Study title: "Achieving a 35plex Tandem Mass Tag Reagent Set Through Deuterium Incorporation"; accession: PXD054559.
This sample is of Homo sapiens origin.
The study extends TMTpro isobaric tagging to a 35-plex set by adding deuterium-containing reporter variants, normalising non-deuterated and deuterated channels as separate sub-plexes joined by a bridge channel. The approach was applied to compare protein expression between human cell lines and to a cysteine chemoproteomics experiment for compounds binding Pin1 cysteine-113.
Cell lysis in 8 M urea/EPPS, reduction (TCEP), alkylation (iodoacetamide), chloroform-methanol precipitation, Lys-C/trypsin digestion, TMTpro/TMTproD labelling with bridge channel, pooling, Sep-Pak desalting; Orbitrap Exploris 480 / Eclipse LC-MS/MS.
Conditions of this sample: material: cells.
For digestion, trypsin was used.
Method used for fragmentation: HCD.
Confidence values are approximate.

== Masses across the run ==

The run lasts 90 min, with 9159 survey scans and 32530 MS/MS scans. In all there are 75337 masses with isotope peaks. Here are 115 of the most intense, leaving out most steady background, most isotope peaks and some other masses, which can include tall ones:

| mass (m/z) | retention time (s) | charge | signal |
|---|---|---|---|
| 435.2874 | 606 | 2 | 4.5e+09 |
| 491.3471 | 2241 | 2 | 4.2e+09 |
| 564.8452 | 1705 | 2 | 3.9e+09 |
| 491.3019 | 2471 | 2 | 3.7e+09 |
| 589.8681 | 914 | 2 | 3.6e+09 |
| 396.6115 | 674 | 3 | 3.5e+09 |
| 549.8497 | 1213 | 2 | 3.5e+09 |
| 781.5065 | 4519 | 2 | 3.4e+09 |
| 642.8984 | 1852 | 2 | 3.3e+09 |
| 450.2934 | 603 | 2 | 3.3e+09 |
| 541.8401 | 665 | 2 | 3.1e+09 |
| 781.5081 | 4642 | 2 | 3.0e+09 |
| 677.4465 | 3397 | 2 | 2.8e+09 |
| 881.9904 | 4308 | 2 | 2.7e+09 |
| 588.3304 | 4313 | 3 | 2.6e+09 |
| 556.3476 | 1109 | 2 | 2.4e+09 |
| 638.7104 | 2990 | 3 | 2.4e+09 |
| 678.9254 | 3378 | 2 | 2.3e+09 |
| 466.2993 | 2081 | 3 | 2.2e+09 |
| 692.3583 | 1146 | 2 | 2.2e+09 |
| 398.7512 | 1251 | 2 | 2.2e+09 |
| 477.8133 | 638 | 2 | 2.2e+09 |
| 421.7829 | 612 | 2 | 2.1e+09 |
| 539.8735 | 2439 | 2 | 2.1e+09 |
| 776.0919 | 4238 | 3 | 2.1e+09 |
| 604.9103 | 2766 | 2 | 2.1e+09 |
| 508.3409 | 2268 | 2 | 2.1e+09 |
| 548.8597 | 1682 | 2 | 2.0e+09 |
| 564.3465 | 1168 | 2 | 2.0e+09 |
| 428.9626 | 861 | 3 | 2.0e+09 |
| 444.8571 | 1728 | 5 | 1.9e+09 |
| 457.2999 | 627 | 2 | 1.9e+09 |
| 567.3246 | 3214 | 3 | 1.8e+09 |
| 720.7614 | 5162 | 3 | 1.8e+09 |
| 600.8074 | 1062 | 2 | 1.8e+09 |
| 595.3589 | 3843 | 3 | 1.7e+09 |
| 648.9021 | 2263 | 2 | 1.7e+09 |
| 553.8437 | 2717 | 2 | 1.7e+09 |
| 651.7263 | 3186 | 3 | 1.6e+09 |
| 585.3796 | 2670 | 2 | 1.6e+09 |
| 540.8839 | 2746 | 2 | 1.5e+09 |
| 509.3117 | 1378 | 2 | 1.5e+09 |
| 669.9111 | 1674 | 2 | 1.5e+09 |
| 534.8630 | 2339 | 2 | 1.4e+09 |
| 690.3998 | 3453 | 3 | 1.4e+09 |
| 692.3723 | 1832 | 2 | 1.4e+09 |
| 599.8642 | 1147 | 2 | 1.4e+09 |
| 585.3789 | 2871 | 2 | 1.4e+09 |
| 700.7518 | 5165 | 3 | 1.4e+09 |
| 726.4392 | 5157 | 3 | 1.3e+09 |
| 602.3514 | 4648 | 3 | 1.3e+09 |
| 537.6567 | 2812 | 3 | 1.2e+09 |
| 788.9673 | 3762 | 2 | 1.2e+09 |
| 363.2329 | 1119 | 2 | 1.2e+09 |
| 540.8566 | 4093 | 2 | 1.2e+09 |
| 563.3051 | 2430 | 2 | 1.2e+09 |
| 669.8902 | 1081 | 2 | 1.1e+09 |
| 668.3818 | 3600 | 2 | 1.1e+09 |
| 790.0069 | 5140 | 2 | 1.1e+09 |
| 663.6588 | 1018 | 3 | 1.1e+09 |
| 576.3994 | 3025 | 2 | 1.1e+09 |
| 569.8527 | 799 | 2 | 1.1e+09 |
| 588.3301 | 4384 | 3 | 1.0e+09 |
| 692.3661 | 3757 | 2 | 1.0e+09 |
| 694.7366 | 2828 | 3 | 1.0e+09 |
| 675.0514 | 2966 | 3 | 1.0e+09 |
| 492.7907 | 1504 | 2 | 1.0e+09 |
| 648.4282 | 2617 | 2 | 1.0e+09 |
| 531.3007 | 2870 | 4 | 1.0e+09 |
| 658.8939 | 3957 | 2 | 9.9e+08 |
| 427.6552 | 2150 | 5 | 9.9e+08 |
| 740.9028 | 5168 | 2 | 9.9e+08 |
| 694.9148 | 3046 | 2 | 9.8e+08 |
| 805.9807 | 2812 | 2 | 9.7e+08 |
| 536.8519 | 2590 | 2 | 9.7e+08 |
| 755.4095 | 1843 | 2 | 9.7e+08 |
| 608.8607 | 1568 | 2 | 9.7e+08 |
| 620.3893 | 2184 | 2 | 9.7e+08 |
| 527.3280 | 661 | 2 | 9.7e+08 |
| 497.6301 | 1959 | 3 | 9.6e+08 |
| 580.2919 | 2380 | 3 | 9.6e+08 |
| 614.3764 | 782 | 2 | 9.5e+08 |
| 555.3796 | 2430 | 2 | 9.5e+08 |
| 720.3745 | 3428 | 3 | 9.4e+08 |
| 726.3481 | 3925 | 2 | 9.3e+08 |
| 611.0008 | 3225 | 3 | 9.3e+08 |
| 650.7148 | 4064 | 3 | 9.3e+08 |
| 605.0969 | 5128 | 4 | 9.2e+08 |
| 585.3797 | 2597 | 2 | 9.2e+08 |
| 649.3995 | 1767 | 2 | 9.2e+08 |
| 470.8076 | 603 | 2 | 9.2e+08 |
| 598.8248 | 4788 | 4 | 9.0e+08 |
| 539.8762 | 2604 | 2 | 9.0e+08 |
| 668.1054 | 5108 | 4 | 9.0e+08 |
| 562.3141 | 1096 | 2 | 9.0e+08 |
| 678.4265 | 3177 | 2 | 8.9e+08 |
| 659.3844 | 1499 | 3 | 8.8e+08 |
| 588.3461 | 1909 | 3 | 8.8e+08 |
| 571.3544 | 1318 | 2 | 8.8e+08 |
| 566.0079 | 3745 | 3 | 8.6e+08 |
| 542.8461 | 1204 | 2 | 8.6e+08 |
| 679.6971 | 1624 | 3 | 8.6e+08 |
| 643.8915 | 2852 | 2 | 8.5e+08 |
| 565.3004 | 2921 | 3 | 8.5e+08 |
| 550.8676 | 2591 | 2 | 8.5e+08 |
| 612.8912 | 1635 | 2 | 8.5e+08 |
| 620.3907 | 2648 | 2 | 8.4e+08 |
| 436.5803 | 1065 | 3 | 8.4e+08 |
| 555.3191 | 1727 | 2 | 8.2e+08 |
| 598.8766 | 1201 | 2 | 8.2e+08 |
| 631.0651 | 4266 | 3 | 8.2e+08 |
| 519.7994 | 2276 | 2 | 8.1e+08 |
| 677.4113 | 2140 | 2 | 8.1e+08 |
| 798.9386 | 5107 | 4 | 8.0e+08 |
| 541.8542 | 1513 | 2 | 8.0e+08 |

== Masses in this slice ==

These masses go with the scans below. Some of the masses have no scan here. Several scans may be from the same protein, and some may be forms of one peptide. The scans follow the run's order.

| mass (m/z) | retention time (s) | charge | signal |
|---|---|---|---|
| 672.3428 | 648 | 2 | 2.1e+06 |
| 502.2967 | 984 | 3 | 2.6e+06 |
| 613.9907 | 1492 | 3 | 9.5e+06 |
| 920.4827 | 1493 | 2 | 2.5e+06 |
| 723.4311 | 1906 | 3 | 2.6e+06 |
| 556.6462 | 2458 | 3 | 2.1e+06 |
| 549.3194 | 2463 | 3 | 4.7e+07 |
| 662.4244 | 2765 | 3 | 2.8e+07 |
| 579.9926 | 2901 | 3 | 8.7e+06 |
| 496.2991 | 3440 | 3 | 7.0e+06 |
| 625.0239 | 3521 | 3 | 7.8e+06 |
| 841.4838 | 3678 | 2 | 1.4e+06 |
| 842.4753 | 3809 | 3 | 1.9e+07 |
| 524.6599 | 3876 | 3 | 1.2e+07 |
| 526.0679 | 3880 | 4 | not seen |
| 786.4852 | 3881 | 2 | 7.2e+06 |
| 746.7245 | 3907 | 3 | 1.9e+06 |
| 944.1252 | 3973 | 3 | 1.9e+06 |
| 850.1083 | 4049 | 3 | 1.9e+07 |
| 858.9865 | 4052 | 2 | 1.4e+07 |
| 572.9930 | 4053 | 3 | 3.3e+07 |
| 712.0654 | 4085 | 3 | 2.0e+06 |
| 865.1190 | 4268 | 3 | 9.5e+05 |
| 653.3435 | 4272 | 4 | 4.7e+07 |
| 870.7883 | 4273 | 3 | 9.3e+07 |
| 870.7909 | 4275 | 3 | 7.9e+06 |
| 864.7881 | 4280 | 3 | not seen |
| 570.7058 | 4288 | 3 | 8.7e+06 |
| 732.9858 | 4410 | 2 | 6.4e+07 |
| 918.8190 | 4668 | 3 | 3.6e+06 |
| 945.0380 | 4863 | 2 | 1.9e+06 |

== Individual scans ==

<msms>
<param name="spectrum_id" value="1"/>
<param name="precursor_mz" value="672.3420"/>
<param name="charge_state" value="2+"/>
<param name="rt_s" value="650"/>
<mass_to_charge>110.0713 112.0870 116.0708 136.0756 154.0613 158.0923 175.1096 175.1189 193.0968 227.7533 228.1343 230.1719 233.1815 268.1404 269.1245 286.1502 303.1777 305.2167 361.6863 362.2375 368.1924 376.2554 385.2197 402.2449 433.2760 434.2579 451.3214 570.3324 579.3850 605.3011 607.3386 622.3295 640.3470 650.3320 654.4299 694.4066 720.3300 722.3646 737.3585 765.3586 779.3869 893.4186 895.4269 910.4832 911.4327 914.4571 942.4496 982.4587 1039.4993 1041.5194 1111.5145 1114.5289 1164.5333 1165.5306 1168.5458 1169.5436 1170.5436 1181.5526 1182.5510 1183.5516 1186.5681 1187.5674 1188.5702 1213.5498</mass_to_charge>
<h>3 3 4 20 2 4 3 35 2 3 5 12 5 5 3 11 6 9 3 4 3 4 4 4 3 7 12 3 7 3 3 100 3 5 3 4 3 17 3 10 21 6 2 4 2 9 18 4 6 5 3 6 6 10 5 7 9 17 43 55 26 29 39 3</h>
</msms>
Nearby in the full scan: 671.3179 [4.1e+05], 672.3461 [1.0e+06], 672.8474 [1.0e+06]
Candidate peptides:
- (tmtpro)-GSGTN(deam)GYVQR (confidence 90%)
Ions assigned:
112.09: immonium R-17
136.08: immonium Y
158.09: y(1)-17
175.12: y(1)
286.15: y(2)-17
303.18: y(2)
305.22: whole tag
362.24: b(1)
385.22: y(3)-17
402.24: y(3)
605.30: y(5)-17
607.34: b(4)
622.33: y(5)
720.33: y(6)-17
722.36: b(5)
737.36: y(6)
779.39: b(6)
895.43: y(8)
914.46: a(7)
942.45: b(7)
982.46: y(9)
1041.52: b(8)

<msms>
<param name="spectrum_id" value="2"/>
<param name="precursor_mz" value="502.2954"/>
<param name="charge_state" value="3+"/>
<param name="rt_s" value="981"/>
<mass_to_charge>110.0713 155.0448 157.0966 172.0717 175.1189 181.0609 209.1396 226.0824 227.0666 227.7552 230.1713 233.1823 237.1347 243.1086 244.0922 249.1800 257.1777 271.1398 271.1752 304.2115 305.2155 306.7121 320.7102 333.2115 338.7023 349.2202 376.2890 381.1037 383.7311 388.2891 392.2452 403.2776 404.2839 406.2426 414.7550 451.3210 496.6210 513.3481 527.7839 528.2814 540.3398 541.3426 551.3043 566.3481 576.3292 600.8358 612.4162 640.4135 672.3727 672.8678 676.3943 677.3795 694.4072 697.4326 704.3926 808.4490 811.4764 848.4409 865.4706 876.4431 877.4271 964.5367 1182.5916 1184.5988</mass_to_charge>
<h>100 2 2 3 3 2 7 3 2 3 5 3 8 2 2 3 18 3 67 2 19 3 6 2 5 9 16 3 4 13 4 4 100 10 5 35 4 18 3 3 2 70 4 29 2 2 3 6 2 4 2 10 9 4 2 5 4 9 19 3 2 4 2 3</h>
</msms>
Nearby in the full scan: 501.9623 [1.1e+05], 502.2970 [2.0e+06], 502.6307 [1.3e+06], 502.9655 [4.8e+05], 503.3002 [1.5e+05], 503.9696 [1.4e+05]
Candidate peptides:
- (tmtpro)-VHVGNQDK(tmtpro) (confidence 99%)
Ions assigned:
110.07: immonium H
157.10: VG internal
172.07: GN internal
209.14: HV-28 internal
237.13: HV internal
243.11: NQ internal
244.09: QD internal
271.14: VGN internal
271.18: b(2)^2
305.22: whole tag
320.71: b(3)^2
338.70: y(3)-18^2
349.22: b(4)^2
376.29: a(1)
404.28: b(1)
406.24: b(5)^2
451.32: y(1)
496.62: prec-17^3
513.35: a(2)
527.78: b(7)^2
528.28: b(7)^2 M+1
541.34: b(2)
551.30: y(7)^2
566.35: y(2)
612.42: a(3)
640.41: b(3)
676.39: y(3)-18
677.38: y(3)-17
694.41: y(3)
697.43: b(4)
808.45: y(4)
811.48: b(5)
848.44: y(5)-17
865.47: y(5)
964.54: y(6)

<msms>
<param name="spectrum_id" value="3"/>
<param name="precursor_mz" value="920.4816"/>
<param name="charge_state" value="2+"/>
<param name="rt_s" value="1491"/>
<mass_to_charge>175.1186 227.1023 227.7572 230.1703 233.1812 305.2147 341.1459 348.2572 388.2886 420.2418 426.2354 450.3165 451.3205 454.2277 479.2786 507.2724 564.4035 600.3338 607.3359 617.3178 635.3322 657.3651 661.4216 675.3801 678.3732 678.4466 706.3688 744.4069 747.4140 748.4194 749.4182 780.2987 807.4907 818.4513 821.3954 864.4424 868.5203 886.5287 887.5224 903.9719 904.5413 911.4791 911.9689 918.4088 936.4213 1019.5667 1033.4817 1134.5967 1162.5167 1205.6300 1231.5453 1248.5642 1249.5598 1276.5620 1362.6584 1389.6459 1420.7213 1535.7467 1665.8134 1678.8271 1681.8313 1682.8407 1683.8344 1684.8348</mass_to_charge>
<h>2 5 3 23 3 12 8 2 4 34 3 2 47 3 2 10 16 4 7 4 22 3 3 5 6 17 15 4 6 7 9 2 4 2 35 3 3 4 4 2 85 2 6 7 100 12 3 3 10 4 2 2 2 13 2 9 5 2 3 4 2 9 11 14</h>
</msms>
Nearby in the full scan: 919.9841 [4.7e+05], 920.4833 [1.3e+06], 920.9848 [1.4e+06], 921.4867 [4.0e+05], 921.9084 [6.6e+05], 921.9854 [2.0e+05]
Candidate peptides:
- (tmtpro)-DSQADDPENIK(tmtpro) (confidence 99%)
Ions assigned:
227.10: PE internal
305.21: whole tag
341.15: PEN internal
420.24: b(1)
451.32: y(1)
454.23: PENI internal
479.28: a(2)
507.27: b(2)
564.40: y(2)
607.34: a(3)
617.32: b(3)-18
635.33: b(3)
661.42: y(3)-17
678.37: a(4)
678.45: y(3)
706.37: b(4)
807.49: y(4)
821.40: b(5)
886.53: y(5)-18
887.52: y(5)-17
904.54: y(5)
911.48: prec-18^2
911.97: prec-17^2
918.41: b(6)-18
936.42: b(6)
1019.57: y(6)
1033.48: b(7)
1134.60: y(7)
1162.52: b(8)
1205.63: y(8)
1248.56: a(9)
1249.56: a(9) M+1
1276.56: b(9)
1389.65: b(10)
1420.72: y(10)

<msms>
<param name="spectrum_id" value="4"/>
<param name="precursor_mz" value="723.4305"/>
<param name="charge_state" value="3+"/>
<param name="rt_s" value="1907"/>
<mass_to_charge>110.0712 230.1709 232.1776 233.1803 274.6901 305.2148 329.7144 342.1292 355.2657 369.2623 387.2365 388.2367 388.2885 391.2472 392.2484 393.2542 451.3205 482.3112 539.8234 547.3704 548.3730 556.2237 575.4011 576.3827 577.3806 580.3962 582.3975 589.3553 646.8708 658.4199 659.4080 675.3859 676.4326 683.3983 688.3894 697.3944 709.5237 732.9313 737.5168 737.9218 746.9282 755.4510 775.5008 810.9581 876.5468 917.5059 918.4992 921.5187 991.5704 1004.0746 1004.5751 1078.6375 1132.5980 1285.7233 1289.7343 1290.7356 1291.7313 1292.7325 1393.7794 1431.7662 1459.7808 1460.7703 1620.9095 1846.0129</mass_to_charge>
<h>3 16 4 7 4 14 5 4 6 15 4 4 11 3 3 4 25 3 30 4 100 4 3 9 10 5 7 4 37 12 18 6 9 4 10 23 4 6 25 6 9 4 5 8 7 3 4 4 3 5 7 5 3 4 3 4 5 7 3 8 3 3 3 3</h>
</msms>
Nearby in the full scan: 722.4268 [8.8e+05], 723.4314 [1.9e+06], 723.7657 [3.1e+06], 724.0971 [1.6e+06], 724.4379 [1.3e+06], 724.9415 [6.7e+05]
Candidate peptides:
- (tmtpro)-K(tmtpro)PEDVDTVQPK(tmtpro) (confidence 99%)
Ions assigned:
274.69: y(2)^2
305.21: whole tag
342.13: PED internal
369.26: b(1)^2
451.32: y(1)
482.31: b(3)^2
539.82: b(4)^2
548.37: y(2)
556.22: PEDVD internal
589.36: b(5)^2
646.87: b(6)^2
658.42: y(3)-18
659.41: y(3)-17
676.43: y(3)
688.39: b(7)-18^2
697.39: b(7)^2
709.52: a(1)
737.52: b(1)
737.92: b(8)-18^2
746.93: b(8)^2
775.50: y(4)
810.96: b(9)^2
876.55: y(5)
991.57: y(6)
1078.64: b(4)
1292.73: b(6)
1393.78: b(7)
1431.77: y(10)
1620.91: b(9)

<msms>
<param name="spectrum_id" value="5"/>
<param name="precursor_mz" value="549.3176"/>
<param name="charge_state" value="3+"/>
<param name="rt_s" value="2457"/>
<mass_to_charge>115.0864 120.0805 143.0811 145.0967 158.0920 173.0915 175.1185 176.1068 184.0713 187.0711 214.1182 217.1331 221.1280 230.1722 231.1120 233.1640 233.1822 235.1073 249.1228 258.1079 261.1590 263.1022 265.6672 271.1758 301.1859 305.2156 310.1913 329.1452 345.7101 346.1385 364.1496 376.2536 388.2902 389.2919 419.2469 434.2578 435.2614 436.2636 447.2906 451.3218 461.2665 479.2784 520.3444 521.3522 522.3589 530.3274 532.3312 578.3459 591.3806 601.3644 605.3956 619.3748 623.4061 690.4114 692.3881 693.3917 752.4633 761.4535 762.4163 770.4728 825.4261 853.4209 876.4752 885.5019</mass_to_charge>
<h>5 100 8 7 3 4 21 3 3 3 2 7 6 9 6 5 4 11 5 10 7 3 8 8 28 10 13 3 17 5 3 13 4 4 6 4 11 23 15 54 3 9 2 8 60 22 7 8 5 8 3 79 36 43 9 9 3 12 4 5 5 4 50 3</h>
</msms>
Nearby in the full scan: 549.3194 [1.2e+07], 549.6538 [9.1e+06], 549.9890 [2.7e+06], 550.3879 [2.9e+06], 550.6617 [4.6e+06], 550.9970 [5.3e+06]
Candidate peptides:
- (tmtpro)-AATAAADFTAK(tmtpro) (confidence 99%)
Ions assigned:
115.09: AA-28 internal
120.08: immonium F
143.08: AA internal
145.10: AT-28 internal
173.09: AT internal
187.07: AD internal
214.12: AAA internal
221.13: FT-28 internal
231.11: FT-18 internal
235.11: DF-28 internal
249.12: FT internal
258.11: AAD internal
263.10: DF internal
305.22: whole tag
329.15: AAAD internal
346.14: DFT-18 internal
364.15: DFT internal
376.25: b(1)
447.29: b(2)
451.32: y(1)
520.34: a(3)
522.36: y(2)
530.33: b(3)-18
591.38: a(4)
601.36: b(4)-18
605.40: y(3)-18
619.37: b(4)
623.41: y(3)
690.41: b(5)
752.46: y(4)-18
761.45: b(6)
770.47: y(4)
876.48: b(7)
885.50: y(5)

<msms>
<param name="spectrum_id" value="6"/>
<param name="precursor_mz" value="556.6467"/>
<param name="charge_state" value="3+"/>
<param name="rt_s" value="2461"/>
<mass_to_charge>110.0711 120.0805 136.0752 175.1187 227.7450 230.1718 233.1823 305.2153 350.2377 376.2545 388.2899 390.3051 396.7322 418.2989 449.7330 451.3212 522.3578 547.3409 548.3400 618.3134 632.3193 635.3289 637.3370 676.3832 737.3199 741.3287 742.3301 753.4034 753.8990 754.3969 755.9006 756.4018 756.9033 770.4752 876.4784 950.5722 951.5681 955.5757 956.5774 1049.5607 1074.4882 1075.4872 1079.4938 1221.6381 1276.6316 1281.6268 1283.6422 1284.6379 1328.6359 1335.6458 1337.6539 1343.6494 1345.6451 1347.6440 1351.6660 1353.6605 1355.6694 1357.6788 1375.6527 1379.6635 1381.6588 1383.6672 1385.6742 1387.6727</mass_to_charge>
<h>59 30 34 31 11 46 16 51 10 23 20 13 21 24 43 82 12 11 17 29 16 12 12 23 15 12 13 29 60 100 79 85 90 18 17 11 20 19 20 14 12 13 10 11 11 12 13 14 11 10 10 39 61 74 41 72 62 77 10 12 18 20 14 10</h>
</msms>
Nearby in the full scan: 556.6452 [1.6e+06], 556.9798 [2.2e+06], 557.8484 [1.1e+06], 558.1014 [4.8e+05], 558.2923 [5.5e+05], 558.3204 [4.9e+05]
Candidate peptides:
- (tmtpro)-AATAAADFTAK(tmtpro) and a sodium ion in place of a proton (+21.982 Da), position not fixed by the fragments (confidence 40%)
Ions assigned:
120.08: immonium F
305.22: whole tag
376.25: b(1)
451.32: y(1)
522.36: y(2)
548.34: b(3)
770.48: y(4)
1049.56: y(7)
1221.64: y(9)

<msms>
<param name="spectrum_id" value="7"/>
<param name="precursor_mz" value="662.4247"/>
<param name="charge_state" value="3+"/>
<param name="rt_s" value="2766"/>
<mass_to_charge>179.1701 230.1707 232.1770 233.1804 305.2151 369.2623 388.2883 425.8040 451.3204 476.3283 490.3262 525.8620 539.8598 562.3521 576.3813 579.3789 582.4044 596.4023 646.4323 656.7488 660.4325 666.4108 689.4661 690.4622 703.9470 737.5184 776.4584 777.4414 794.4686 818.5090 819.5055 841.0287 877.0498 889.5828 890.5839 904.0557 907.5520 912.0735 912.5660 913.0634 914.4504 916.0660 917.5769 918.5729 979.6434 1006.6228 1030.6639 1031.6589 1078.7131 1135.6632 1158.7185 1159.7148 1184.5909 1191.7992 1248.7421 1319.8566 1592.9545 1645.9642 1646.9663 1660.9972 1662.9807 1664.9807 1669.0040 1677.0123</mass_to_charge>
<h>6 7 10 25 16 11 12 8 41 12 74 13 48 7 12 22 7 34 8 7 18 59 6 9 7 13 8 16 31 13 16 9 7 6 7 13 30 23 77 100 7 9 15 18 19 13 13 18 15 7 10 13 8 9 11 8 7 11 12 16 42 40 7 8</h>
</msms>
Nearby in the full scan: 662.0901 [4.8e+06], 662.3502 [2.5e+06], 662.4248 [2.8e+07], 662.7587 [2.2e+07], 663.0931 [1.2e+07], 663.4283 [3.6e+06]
Candidate peptides:
- (tmtpro)-K(tmtpro)LEVLQSQK(tmtpro) (confidence 99%)
Ions assigned:
305.22: whole tag
369.26: b(1)^2
425.80: b(2)^2
451.32: y(1)
490.33: b(3)^2
539.86: b(4)^2
562.35: y(2)-17
579.38: y(2)
596.40: b(5)^2
656.75: prec-17^3
660.43: b(6)^2
666.41: y(3)
703.95: b(7)^2
737.52: b(1)
776.46: y(4)-18
777.44: y(4)-17
794.47: y(4)
907.55: y(5)
979.64: b(3)
1006.62: y(6)
1078.71: b(4)
1135.66: y(7)
1191.80: b(5)
1248.74: y(8)
1319.86: b(6)

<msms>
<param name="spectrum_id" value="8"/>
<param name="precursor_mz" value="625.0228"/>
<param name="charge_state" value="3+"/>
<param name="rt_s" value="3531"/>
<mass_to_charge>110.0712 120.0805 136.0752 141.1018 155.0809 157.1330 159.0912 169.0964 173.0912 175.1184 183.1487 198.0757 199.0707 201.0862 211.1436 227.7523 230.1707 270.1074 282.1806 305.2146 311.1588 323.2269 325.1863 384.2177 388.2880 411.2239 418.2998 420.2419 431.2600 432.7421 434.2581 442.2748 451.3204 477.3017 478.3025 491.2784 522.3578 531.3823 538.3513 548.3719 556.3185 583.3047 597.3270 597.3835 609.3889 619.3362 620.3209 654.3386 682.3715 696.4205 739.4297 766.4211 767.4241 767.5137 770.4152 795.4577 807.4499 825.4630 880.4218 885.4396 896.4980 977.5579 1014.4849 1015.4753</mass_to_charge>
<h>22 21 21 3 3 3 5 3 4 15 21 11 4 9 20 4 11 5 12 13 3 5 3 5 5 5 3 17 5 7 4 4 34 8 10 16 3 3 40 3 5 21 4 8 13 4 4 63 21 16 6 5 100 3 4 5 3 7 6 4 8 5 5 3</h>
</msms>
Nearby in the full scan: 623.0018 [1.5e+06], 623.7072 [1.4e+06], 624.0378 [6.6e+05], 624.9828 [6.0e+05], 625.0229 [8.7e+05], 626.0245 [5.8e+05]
Candidate peptides:
- (tmtpro)-DAYLPLAESASK(tmtpro) (confidence 99%)
Ions assigned:
136.08: immonium Y
173.09: AE-28 internal
183.15: LP-28 internal
201.09: AE internal
211.14: LP internal
282.18: PLA internal
305.21: whole tag
411.22: PLAE internal
420.24: b(1)
451.32: y(1)
491.28: b(2)
538.35: y(2)
609.39: y(3)
654.34: b(3)
696.42: y(4)
739.43: a(4)
767.42: b(4)
807.45: y(5)-18
825.46: y(5)
896.50: y(6)
977.56: b(6)

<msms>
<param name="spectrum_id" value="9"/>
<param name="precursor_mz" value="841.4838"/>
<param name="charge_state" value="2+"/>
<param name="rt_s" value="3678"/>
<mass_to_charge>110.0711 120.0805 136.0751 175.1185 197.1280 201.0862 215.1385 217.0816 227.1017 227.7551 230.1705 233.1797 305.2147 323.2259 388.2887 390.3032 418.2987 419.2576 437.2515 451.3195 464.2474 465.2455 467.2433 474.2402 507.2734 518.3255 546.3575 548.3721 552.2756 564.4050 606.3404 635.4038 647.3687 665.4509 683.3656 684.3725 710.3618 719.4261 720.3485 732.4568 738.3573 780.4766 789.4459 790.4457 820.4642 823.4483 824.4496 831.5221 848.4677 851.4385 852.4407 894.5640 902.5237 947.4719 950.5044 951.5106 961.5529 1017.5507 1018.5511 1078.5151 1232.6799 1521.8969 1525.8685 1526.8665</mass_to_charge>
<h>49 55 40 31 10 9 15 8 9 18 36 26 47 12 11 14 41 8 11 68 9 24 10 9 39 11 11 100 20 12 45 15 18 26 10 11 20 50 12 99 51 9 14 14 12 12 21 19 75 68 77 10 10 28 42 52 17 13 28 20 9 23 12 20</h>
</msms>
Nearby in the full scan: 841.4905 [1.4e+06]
Candidate peptides:
- (tmtpro)-C(cam)SWLVPSPK(tmtpro) (confidence 99%)
Ions assigned:
305.21: whole tag
437.25: a(1)
451.32: y(1)
465.25: b(1)
548.37: y(2)
552.28: b(2)
635.40: y(3)
710.36: a(3)
720.35: b(3)-18
732.46: y(4)
738.36: b(3)
823.45: a(4)
831.52: y(5)
851.44: b(4)
950.50: b(5)

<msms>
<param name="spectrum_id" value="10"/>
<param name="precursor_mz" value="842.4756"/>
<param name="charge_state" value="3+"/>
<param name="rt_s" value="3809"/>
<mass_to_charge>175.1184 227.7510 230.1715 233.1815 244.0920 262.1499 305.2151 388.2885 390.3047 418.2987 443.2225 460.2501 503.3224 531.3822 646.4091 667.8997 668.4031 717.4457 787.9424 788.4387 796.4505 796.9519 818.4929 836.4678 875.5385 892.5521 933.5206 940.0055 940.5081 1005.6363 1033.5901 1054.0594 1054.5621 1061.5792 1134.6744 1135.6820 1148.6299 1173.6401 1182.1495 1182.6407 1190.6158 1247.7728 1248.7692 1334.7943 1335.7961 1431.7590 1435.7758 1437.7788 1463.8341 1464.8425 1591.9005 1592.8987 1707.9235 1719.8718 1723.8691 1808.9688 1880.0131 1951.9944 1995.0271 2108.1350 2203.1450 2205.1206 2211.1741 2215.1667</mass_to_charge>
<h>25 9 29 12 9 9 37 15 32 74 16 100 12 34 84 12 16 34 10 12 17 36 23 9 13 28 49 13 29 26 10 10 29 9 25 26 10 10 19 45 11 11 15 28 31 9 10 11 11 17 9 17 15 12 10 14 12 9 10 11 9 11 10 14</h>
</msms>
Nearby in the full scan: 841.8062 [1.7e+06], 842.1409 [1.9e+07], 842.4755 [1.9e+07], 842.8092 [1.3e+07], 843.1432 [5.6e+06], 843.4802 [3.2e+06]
Candidate peptides:
- (tmtpro)-ILDATDQESLELK(tmtpro)PTSR selected as M+1 (confidence 90%)
Ions assigned:
175.12: y(1)
244.09: DQ internal
262.15: y(2)
305.22: whole tag
390.30: a(1)
418.30: b(1)
443.22: y(4)-17
460.25: y(4)
503.32: y(6)^2
531.38: b(2)
646.41: b(3)
667.90: y(9)^2
668.40: y(9)^2 M+1
717.45: b(4)
787.94: y(11)-17^2
788.44: y(11)-17^2 M+1
796.45: y(11)^2
796.95: y(11)^2 M+1
818.49: b(5)
836.47: prec-17^3
892.55: y(5)
933.52: b(6)
940.01: y(14)^2
940.51: y(14)^2 M+1
1005.64: y(6)
1033.59: a(7)
1054.06: y(16)^2
1054.56: y(16)^2 M+1
1061.58: b(7)
1134.67: y(7)
1135.68: y(7) M+1
1190.62: b(8)
1247.77: y(8)
1248.77: y(8) M+1
1334.79: y(9)
1335.80: y(9) M+1
1463.83: y(10)
1464.84: y(10) M+1
1591.90: y(11)
1592.90: y(11) M+1

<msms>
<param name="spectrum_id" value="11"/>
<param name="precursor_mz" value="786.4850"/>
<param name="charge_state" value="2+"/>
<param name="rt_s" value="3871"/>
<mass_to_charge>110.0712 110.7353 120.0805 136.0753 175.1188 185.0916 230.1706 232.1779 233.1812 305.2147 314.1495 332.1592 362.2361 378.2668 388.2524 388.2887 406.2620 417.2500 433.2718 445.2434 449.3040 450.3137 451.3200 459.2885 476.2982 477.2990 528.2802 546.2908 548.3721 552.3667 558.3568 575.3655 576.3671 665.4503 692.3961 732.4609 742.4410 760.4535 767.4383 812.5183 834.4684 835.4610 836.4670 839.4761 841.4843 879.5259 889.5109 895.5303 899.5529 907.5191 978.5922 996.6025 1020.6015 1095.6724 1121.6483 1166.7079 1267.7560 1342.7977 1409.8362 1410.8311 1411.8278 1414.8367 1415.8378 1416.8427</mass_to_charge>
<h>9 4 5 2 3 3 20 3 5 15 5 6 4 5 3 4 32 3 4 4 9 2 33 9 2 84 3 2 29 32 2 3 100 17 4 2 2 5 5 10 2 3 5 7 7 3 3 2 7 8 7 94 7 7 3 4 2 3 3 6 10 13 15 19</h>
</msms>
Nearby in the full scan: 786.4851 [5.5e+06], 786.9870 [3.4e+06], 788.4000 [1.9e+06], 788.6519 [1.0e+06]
Candidate peptides:
- (tmtpro)-TAVPSFLTK(tmtpro) (confidence 99%)
Ions assigned:
120.08: immonium F
185.09: PS internal
305.21: whole tag
314.15: PSF-18 internal
332.16: PSF internal
378.27: a(1)
406.26: b(1)
445.24: PSFL internal
449.30: a(2)
451.32: y(1)
459.29: b(2)-18
477.30: b(2)
546.29: PSFLT internal
548.37: a(3)
552.37: y(2)
558.36: b(3)-18
576.37: b(3)
665.45: y(3)
732.46: a(5)
742.44: b(5)-18
760.45: b(5)
812.52: y(4)
879.53: a(6)
889.51: b(6)-18
899.55: y(5)
907.52: b(6)
978.59: y(6)-18
996.60: y(6)
1020.60: b(7)
1095.67: y(7)
1121.65: b(8)
1166.71: y(8)

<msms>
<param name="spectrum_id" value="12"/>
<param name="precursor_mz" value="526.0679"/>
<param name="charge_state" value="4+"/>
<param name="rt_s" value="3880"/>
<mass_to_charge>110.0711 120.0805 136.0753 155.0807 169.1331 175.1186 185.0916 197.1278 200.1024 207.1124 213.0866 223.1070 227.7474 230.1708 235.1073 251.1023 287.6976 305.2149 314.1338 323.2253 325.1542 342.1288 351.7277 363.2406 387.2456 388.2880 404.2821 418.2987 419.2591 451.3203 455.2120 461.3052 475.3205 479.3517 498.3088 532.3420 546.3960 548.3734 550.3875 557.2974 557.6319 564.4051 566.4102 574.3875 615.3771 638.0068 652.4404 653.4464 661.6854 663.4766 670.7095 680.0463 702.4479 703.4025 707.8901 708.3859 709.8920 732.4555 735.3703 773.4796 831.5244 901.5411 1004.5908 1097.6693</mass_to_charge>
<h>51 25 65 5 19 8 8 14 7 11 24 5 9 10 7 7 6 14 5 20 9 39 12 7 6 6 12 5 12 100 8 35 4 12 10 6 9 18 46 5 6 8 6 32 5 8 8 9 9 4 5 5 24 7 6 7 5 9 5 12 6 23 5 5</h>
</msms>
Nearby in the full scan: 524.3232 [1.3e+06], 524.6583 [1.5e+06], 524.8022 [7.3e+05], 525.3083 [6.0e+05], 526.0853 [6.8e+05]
Candidate peptides:
- (tmtpro)-VGLQAQPVPDEIVK(tmtpro) (confidence 99%)
Ions assigned:
305.21: whole tag
342.13: PDE internal
404.28: b(1)
451.32: y(1)
455.21: PDEI internal
461.31: b(2)
546.40: a(3)
550.39: y(2)
574.39: b(3)
663.48: y(3)
702.45: b(4)
773.48: b(5)
901.54: b(6)
1004.59: y(6)
1097.67: b(8)

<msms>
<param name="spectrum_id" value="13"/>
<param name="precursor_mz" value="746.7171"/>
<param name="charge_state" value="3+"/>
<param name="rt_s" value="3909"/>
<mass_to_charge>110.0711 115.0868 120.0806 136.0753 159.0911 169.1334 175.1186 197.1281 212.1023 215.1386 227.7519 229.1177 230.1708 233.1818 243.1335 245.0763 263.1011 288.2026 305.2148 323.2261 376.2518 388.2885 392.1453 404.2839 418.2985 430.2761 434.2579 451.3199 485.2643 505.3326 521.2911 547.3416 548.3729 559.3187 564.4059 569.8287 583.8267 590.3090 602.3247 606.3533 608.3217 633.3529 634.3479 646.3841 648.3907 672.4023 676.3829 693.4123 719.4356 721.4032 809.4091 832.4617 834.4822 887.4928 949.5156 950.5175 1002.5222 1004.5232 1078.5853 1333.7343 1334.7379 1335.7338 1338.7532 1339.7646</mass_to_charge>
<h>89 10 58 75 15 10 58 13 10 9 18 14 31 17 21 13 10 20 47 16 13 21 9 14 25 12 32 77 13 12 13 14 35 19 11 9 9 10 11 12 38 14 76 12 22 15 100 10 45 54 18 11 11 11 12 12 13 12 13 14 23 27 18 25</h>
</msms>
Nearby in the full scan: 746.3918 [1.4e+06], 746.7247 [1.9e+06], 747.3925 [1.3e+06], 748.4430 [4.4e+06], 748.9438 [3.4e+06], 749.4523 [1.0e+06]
Candidate peptides:
- (tmtpro)-SESLIDASEDSQLEAAIR (confidence 99%)
Ions assigned:
175.12: y(1)
288.20: y(2)
305.21: whole tag
430.28: y(4)
521.29: b(2)
559.32: y(5)
590.31: b(3)-18
608.32: b(3)
672.40: y(6)
693.41: a(4)
721.40: b(4)
834.48: b(5)
887.49: y(8)
949.52: b(6)
950.52: b(6) M+1
1002.52: y(9)

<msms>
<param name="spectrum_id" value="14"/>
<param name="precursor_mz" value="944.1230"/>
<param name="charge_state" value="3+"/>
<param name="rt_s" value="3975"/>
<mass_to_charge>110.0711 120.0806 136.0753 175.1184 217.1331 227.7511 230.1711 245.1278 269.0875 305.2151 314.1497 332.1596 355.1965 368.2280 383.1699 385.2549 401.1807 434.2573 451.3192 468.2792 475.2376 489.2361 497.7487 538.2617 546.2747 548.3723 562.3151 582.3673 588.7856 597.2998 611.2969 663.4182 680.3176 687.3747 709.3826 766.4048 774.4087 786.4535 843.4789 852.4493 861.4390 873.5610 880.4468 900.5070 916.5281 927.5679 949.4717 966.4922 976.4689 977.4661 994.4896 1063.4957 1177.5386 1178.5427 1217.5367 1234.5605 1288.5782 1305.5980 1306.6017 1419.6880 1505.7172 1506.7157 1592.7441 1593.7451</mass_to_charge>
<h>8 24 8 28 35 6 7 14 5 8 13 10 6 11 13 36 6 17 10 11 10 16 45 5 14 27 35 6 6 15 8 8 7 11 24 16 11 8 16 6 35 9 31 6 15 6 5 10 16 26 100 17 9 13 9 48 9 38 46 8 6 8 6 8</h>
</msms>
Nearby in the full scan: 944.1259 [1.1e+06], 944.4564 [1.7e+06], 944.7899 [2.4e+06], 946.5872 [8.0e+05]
Candidate peptides:
- (tmtpro)-EQFGNNPFSSLAGNSDSSSSQPLR (confidence 99%)
Ions assigned:
120.08: immonium F
175.12: y(1)
217.13: PF-28 internal
245.13: PF internal
305.22: whole tag
314.15: PFS-18 internal
332.16: PFS internal
368.23: y(3)-17
385.25: y(3)
434.26: b(1)
562.32: b(2)
687.37: y(6)
709.38: b(3)
766.40: b(4)
774.41: y(7)
852.45: a(5)
861.44: y(8)
880.45: b(5)
966.49: a(6)
976.47: y(9)
977.47: b(6)-17
994.49: b(6)
1063.50: y(10)
1177.54: y(11)
1178.54: y(11) M+1
1217.54: y(12)-17
1234.56: y(12)
1288.58: y(13)-17
1305.60: y(13)
1306.60: y(13) M+1
1505.72: y(15)
1506.72: y(15) M+1
1592.74: y(16)
1593.75: y(16) M+1

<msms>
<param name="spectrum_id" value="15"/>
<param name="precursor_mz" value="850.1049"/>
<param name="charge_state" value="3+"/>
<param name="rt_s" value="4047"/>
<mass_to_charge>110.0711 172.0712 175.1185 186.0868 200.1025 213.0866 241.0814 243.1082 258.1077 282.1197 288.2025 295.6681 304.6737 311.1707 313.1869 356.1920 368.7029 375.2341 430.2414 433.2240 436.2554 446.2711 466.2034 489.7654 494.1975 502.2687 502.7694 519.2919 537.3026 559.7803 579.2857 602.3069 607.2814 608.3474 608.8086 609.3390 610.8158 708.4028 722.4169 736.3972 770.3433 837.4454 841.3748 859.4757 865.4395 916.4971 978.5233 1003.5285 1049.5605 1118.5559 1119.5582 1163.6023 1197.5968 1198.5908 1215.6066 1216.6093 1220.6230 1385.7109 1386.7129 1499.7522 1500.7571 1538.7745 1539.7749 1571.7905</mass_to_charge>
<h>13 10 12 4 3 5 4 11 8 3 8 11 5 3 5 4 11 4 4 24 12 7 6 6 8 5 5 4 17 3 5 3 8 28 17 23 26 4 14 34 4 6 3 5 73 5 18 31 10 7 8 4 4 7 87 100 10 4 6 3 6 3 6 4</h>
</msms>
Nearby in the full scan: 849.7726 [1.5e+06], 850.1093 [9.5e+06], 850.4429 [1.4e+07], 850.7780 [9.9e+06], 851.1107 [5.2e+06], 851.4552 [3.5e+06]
Candidate peptides:
- (tmtpro)-MTAQELANGIPDSGHLYASIR (confidence 90%)
Ions assigned:
110.07: immonium H
172.07: NG internal
175.12: y(1)
186.09: AN internal
200.10: AQ internal
213.09: PD internal
243.11: ANG internal
258.11: QE internal
282.12: SGH internal
288.20: y(2)
356.19: LANG internal
375.23: y(3)
430.24: y(7)^2
436.26: b(1)
446.27: y(4)
494.20: PDSGH internal
502.27: y(9)^2
502.77: y(9)^2 M+1
519.29: b(2)-18
537.30: b(2)
559.78: y(10)^2
607.28: PDSGHL internal
609.34: y(5)
708.40: a(4)
722.42: y(6)
736.40: b(4)
837.45: a(5)
859.48: y(7)
865.44: b(5)
916.50: y(8)
978.52: b(6)
1003.53: y(9)
1049.56: b(7)
1118.56: y(10)
1119.56: y(10) M+1
1163.60: b(8)
1197.60: y(11)-18
1198.59: y(11)-17
1215.61: y(11)
1216.61: y(11) M+1
1220.62: b(9)
1385.71: y(13)
1386.71: y(13) M+1
1499.75: y(14)

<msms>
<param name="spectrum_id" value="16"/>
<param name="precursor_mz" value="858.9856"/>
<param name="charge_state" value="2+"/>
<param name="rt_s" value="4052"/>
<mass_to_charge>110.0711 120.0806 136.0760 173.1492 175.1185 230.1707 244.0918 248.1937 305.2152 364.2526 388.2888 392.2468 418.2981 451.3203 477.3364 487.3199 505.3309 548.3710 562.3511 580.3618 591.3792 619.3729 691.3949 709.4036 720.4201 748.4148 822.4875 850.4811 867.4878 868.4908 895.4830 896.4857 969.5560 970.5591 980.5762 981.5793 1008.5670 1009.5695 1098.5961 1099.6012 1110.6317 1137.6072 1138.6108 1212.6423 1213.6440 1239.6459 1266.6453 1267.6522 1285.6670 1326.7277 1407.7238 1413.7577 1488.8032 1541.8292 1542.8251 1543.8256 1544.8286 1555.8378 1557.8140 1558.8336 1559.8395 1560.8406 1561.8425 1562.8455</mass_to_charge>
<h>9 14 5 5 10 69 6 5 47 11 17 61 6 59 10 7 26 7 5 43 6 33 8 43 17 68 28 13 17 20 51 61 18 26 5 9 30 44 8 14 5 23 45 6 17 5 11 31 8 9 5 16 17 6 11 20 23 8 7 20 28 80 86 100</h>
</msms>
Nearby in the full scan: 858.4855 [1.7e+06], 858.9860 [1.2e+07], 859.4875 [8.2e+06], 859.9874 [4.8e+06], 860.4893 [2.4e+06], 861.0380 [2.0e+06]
Candidate peptides:
- (tmtpro)-SLNEFLEEK(tmtpro) (confidence 99%)
Ions assigned:
120.08: immonium F
305.22: whole tag
364.25: a(1)
392.25: b(1)
451.32: y(1)
477.34: a(2)
487.32: b(2)-18
505.33: b(2)
562.35: y(2)-18
580.36: y(2)
591.38: a(3)
619.37: b(3)
691.39: y(3)-18
709.40: y(3)
720.42: a(4)
748.41: b(4)
822.49: y(4)
867.49: a(5)
895.48: b(5)
969.56: y(5)
980.58: a(6)
1008.57: b(6)
1098.60: y(6)
1137.61: b(7)
1212.64: y(7)
1266.65: b(8)

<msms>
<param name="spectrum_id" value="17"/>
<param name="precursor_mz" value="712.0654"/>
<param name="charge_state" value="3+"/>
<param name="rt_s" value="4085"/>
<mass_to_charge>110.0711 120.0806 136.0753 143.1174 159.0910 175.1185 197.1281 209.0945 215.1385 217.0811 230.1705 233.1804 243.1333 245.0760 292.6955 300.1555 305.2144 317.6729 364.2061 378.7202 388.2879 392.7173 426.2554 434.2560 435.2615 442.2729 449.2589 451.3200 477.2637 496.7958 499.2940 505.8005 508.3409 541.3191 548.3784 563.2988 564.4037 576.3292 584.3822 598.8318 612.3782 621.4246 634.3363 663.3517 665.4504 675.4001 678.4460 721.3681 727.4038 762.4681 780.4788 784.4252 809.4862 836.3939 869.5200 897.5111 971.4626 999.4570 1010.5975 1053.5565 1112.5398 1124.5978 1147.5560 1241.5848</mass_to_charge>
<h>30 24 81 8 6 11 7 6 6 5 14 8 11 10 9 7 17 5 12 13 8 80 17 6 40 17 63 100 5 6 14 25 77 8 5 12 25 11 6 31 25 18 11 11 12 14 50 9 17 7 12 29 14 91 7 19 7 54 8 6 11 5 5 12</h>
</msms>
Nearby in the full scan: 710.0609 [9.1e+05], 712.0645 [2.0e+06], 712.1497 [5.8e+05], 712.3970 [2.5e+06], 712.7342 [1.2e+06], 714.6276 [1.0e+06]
Candidate peptides:
- (tmtpro)-HGLN(deam)GILADEMGLGK(tmtpro) (confidence 99%)
Ions assigned:
110.07: immonium H
217.08: DE-28 internal
245.08: DE internal
300.16: LAD internal
305.21: whole tag
364.21: b(4)^2
392.72: b(5)^2
442.27: b(1)
449.26: b(6)^2
451.32: y(1)
496.80: b(7)-18^2
499.29: b(2)
505.80: b(7)^2
508.34: y(2)
541.32: b(8)^2
584.38: a(3)
598.83: b(9)^2
612.38: b(3)
621.42: y(3)
663.35: b(10)^2
678.45: y(4)
727.40: b(4)
784.43: b(5)
809.49: y(5)
869.52: a(6)
897.51: b(6)
1010.60: b(7)
1053.56: y(7)
1124.60: y(8)

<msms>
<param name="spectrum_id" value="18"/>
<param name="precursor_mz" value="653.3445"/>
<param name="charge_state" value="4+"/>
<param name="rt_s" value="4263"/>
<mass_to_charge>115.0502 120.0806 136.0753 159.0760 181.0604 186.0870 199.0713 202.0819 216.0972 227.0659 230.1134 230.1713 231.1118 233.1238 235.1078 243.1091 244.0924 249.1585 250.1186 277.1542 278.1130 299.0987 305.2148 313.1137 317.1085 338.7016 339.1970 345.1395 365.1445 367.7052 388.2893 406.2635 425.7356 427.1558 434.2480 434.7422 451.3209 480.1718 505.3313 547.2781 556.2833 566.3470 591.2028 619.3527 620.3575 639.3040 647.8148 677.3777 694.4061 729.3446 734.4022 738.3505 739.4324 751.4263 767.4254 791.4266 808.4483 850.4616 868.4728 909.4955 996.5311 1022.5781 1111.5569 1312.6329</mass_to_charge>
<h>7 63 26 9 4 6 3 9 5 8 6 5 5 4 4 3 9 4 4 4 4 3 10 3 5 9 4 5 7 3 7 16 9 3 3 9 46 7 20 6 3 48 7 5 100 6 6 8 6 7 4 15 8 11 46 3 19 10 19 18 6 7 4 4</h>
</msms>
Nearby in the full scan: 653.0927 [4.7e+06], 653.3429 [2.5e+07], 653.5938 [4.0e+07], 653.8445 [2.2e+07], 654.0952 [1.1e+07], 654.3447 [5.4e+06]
Candidate peptides:
- (tmtpro)-TVDFTQDSNYLLTGGQDK(tmtpro) (confidence 99%)
Ions assigned:
115.05: GG internal
120.08: immonium F
136.08: immonium Y
159.08: TG internal
186.09: GQ internal
202.08: SN internal
216.10: TGG internal
230.11: TQ internal
243.11: GGQ internal
244.09: QD internal
249.16: YL-28 internal
250.12: NY-28 internal
277.15: YL internal
278.11: NY internal
299.10: DSN-18 internal
305.21: whole tag
317.11: DSN internal
338.70: y(3)-18^2
339.20: y(3)-17^2
345.14: TQD internal
365.14: SNY internal
367.71: y(4)-17^2
406.26: b(1)
451.32: y(1)
480.17: DSNY internal
505.33: b(2)
566.35: y(2)
620.36: b(3)
677.38: y(3)-17
694.41: y(3)
734.40: y(4)-17
739.43: a(4)
751.43: y(4)
767.43: b(4)
791.43: y(5)-17
808.45: y(5)
850.46: b(5)-18
868.47: b(5)
909.50: y(6)
996.53: b(6)
1022.58: y(7)
1111.56: b(7)
1312.63: b(9)

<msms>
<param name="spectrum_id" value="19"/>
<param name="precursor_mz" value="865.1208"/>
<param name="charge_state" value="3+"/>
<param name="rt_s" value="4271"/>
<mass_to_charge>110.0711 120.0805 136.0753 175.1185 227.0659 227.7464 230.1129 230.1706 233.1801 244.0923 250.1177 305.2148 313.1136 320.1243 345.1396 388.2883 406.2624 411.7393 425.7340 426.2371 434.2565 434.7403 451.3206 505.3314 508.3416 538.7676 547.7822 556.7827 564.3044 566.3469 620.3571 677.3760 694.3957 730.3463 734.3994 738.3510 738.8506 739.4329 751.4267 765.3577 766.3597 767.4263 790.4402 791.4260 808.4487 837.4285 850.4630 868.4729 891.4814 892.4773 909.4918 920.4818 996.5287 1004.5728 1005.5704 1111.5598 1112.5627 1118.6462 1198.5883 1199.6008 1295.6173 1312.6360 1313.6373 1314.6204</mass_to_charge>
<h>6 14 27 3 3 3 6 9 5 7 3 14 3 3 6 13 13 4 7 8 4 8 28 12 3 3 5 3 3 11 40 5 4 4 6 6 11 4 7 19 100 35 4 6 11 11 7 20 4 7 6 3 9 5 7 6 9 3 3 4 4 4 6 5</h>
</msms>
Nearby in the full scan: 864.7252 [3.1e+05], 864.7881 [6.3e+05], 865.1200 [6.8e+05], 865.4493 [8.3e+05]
Candidate peptides: none found

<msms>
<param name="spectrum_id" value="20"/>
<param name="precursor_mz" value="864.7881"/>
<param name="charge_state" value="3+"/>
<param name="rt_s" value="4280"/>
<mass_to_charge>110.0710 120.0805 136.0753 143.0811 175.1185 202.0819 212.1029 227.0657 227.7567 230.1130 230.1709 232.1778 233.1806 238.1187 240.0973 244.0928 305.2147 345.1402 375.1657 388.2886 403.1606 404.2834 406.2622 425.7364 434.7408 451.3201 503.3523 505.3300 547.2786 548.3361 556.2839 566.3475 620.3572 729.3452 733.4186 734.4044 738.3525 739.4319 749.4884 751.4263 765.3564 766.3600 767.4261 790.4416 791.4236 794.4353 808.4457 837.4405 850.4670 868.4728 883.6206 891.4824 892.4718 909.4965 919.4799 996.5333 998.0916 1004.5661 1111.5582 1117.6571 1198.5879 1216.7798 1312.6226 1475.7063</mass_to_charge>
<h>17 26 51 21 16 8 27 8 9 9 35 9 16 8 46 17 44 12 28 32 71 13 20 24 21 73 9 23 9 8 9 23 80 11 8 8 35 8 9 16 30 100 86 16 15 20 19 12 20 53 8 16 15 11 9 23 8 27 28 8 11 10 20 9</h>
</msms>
Candidate peptides: none found

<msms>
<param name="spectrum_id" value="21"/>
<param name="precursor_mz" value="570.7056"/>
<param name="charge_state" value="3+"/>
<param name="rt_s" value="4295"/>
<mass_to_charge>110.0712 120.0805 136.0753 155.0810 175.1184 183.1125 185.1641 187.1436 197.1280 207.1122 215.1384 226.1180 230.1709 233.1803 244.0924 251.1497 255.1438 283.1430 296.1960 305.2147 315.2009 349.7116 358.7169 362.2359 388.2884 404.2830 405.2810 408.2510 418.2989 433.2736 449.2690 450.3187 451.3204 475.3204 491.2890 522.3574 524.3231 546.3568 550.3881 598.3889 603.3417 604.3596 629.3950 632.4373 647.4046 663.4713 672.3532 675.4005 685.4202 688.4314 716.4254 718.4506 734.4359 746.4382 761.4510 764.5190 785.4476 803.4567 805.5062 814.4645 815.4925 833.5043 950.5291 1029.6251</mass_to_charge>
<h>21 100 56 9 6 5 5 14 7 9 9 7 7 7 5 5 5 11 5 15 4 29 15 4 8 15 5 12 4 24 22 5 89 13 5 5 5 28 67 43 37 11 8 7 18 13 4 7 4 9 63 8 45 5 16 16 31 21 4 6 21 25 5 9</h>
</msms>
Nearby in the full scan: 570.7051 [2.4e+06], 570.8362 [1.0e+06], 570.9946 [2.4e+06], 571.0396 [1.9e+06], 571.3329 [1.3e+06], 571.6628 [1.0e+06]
Candidate peptides:
- (tmtpro)-VAATSVITIVK(tmtpro) (confidence 99%)
Ions assigned:
305.21: whole tag
404.28: b(1)
451.32: y(1)
475.32: b(2)
546.36: b(3)
550.39: y(2)
629.40: b(4)-18
647.40: b(4)
663.47: y(3)
716.43: b(5)-18
734.44: b(5)
764.52: y(4)
805.51: a(6)
815.49: b(6)-18
833.50: b(6)
1029.63: b(8)-18

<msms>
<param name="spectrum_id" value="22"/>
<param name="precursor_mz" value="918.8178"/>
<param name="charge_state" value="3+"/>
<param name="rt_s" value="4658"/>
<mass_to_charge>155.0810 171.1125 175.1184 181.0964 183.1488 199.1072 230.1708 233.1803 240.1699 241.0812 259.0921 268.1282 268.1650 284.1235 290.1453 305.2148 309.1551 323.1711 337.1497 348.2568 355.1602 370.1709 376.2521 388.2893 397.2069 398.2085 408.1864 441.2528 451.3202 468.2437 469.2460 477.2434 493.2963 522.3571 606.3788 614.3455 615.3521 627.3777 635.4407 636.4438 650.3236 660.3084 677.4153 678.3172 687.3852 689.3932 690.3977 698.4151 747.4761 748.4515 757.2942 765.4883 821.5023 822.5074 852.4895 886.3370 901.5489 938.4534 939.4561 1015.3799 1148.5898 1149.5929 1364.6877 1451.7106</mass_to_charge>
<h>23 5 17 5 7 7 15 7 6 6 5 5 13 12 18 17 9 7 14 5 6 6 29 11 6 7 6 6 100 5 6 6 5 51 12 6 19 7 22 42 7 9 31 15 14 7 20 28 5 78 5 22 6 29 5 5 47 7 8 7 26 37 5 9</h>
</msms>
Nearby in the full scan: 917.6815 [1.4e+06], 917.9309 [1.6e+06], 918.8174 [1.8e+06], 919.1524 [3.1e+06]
Candidate peptides:
- (tmtpro)-STIAAPTSSALSSQPIFTTAIDDR (confidence 90%)
Ions assigned:
175.12: y(1)
290.15: y(2)
305.21: whole tag
493.30: b(2)
606.38: b(3)
677.42: b(4)
748.45: b(5)
938.45: y(8)
939.46: y(8) M+1
1148.59: y(10)
1149.59: y(10) M+1

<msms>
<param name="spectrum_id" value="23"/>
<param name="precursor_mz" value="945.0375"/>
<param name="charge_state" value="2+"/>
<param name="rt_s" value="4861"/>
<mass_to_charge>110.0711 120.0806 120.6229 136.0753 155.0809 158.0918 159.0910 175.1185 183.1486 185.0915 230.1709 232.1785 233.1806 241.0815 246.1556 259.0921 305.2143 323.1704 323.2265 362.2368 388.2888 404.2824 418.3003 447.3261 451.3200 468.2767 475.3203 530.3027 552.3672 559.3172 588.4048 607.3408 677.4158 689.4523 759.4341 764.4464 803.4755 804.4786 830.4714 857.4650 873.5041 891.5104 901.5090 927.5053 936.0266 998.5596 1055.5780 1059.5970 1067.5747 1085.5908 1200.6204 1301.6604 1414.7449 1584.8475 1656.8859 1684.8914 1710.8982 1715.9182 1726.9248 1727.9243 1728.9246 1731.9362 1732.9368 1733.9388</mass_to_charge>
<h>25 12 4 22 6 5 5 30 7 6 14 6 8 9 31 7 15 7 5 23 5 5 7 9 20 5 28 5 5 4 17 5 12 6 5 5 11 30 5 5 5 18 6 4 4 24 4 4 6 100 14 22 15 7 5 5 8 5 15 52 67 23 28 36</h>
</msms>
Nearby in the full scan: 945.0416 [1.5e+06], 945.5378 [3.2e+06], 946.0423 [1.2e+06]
Candidate peptides:
- (tmtpro)-GLLTDSPAATVLAEAR (confidence 99%)
Ions assigned:
158.09: y(1)-17
175.12: y(1)
185.09: SP internal
246.16: y(2)
305.21: whole tag
362.24: b(1)
447.33: a(2)
475.32: b(2)
559.32: y(5)
588.40: b(3)
689.45: b(4)
759.43: y(7)
804.48: b(5)
830.47: y(8)
873.50: b(6)-18
891.51: b(6)
901.51: y(9)
936.03: prec-18^2
998.56: y(10)
1059.60: b(8)
1067.57: y(11)-18
1085.59: y(11)
1200.62: y(12)
1301.66: y(13)
1414.74: y(14)

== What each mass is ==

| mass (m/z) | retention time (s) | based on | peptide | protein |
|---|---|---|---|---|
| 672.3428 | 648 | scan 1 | (tmtpro)-GSGTN(deam)GYVQR | SRRM2 |
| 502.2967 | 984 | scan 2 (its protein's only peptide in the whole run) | (tmtpro)-VHVGNQDK(tmtpro) | FBXL17 (rests on one peptide) |
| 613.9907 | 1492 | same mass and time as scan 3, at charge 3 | (tmtpro)-DSQADDPENIK(tmtpro) | EIF4G3 |
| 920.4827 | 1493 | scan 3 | (tmtpro)-DSQADDPENIK(tmtpro) | EIF4G3 |
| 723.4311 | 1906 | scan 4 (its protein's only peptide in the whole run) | (tmtpro)-K(tmtpro)PEDVDTVQPK(tmtpro) | ZBTB40 (rests on one peptide) |
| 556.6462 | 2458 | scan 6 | (tmtpro)-AATAAADFTAK(tmtpro) + a sodium ion in place of a proton (+21.982 Da) (site open) (only a guess) | STRAP, if the peptide is right |
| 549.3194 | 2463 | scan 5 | (tmtpro)-AATAAADFTAK(tmtpro) | STRAP |
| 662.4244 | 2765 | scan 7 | (tmtpro)-K(tmtpro)LEVLQSQK(tmtpro) | PTPN6 |
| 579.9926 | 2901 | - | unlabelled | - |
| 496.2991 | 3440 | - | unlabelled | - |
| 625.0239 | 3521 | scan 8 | (tmtpro)-DAYLPLAESASK(tmtpro) | DYNC2H1 |
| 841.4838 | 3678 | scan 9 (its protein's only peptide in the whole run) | (tmtpro)-C(cam)SWLVPSPK(tmtpro) | HSDL1 (rests on one peptide) |
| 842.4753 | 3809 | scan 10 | (tmtpro)-ILDATDQESLELK(tmtpro)PTSR selected as M+1 | KIAA0319L |
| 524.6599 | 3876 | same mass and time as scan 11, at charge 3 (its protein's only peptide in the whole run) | (tmtpro)-TAVPSFLTK(tmtpro) | FYTTD1 (rests on one peptide) |
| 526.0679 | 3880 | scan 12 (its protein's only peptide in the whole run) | (tmtpro)-VGLQAQPVPDEIVK(tmtpro) | ANK3 (rests on one peptide) |
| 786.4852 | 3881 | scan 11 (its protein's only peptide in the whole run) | (tmtpro)-TAVPSFLTK(tmtpro) | FYTTD1 (rests on one peptide) |
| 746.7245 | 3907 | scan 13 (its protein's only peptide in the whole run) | (tmtpro)-SESLIDASEDSQLEAAIR | UBXN7 (rests on one peptide) |
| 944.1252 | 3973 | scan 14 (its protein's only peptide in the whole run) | (tmtpro)-EQFGNNPFSSLAGNSDSSSSQPLR | UBQLN4 (rests on one peptide) |
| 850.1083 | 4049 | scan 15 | (tmtpro)-MTAQELANGIPDSGHLYASIR | PITRM1 |
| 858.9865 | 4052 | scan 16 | (tmtpro)-SLNEFLEEK(tmtpro) | DYNC2H1 |
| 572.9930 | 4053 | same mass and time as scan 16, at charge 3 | (tmtpro)-SLNEFLEEK(tmtpro) | DYNC2H1 |
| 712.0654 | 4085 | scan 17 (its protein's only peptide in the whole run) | (tmtpro)-HGLN(deam)GILADEMGLGK(tmtpro) | SMARCAD1 (rests on one peptide) |
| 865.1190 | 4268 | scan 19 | unlabelled | - |
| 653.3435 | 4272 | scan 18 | (tmtpro)-TVDFTQDSNYLLTGGQDK(tmtpro) | STRAP |
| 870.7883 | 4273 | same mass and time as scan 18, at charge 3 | (tmtpro)-TVDFTQDSNYLLTGGQDK(tmtpro) | STRAP |
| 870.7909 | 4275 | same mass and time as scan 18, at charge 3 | (tmtpro)-TVDFTQDSNYLLTGGQDK(tmtpro) | STRAP |
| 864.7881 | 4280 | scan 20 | unlabelled | - |
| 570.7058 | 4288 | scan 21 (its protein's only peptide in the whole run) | (tmtpro)-VAATSVITIVK(tmtpro) | MAFG (rests on one peptide) |
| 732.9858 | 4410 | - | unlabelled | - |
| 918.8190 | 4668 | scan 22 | (tmtpro)-STIAAPTSSALSSQPIFTTAIDDR | EIF4G3 |
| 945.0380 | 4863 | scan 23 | (tmtpro)-GLLTDSPAATVLAEAR | PHLDB1 |

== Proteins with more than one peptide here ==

- Scans 3 and 22: 2 peptides of Eukaryotic translation initiation factor 4 gamma 3 (EIF4G3, O43432). These scans cover residues 277-300 and 740-750 of its 1585 residues.
- Scans 5 and 18: 2 peptides of Serine-threonine kinase receptor-associated protein (STRAP, Q9Y3F4). These scans cover residues 74-84 and 105-122 of its 350 residues. Scan 6 may belong here too.
- Scans 8 and 16: 2 peptides of Cytoplasmic dynein 2 heavy chain 1 (DYNC2H1, Q8NCM8). These scans cover residues 1414-1422 and 3490-3501 of its 4307 residues.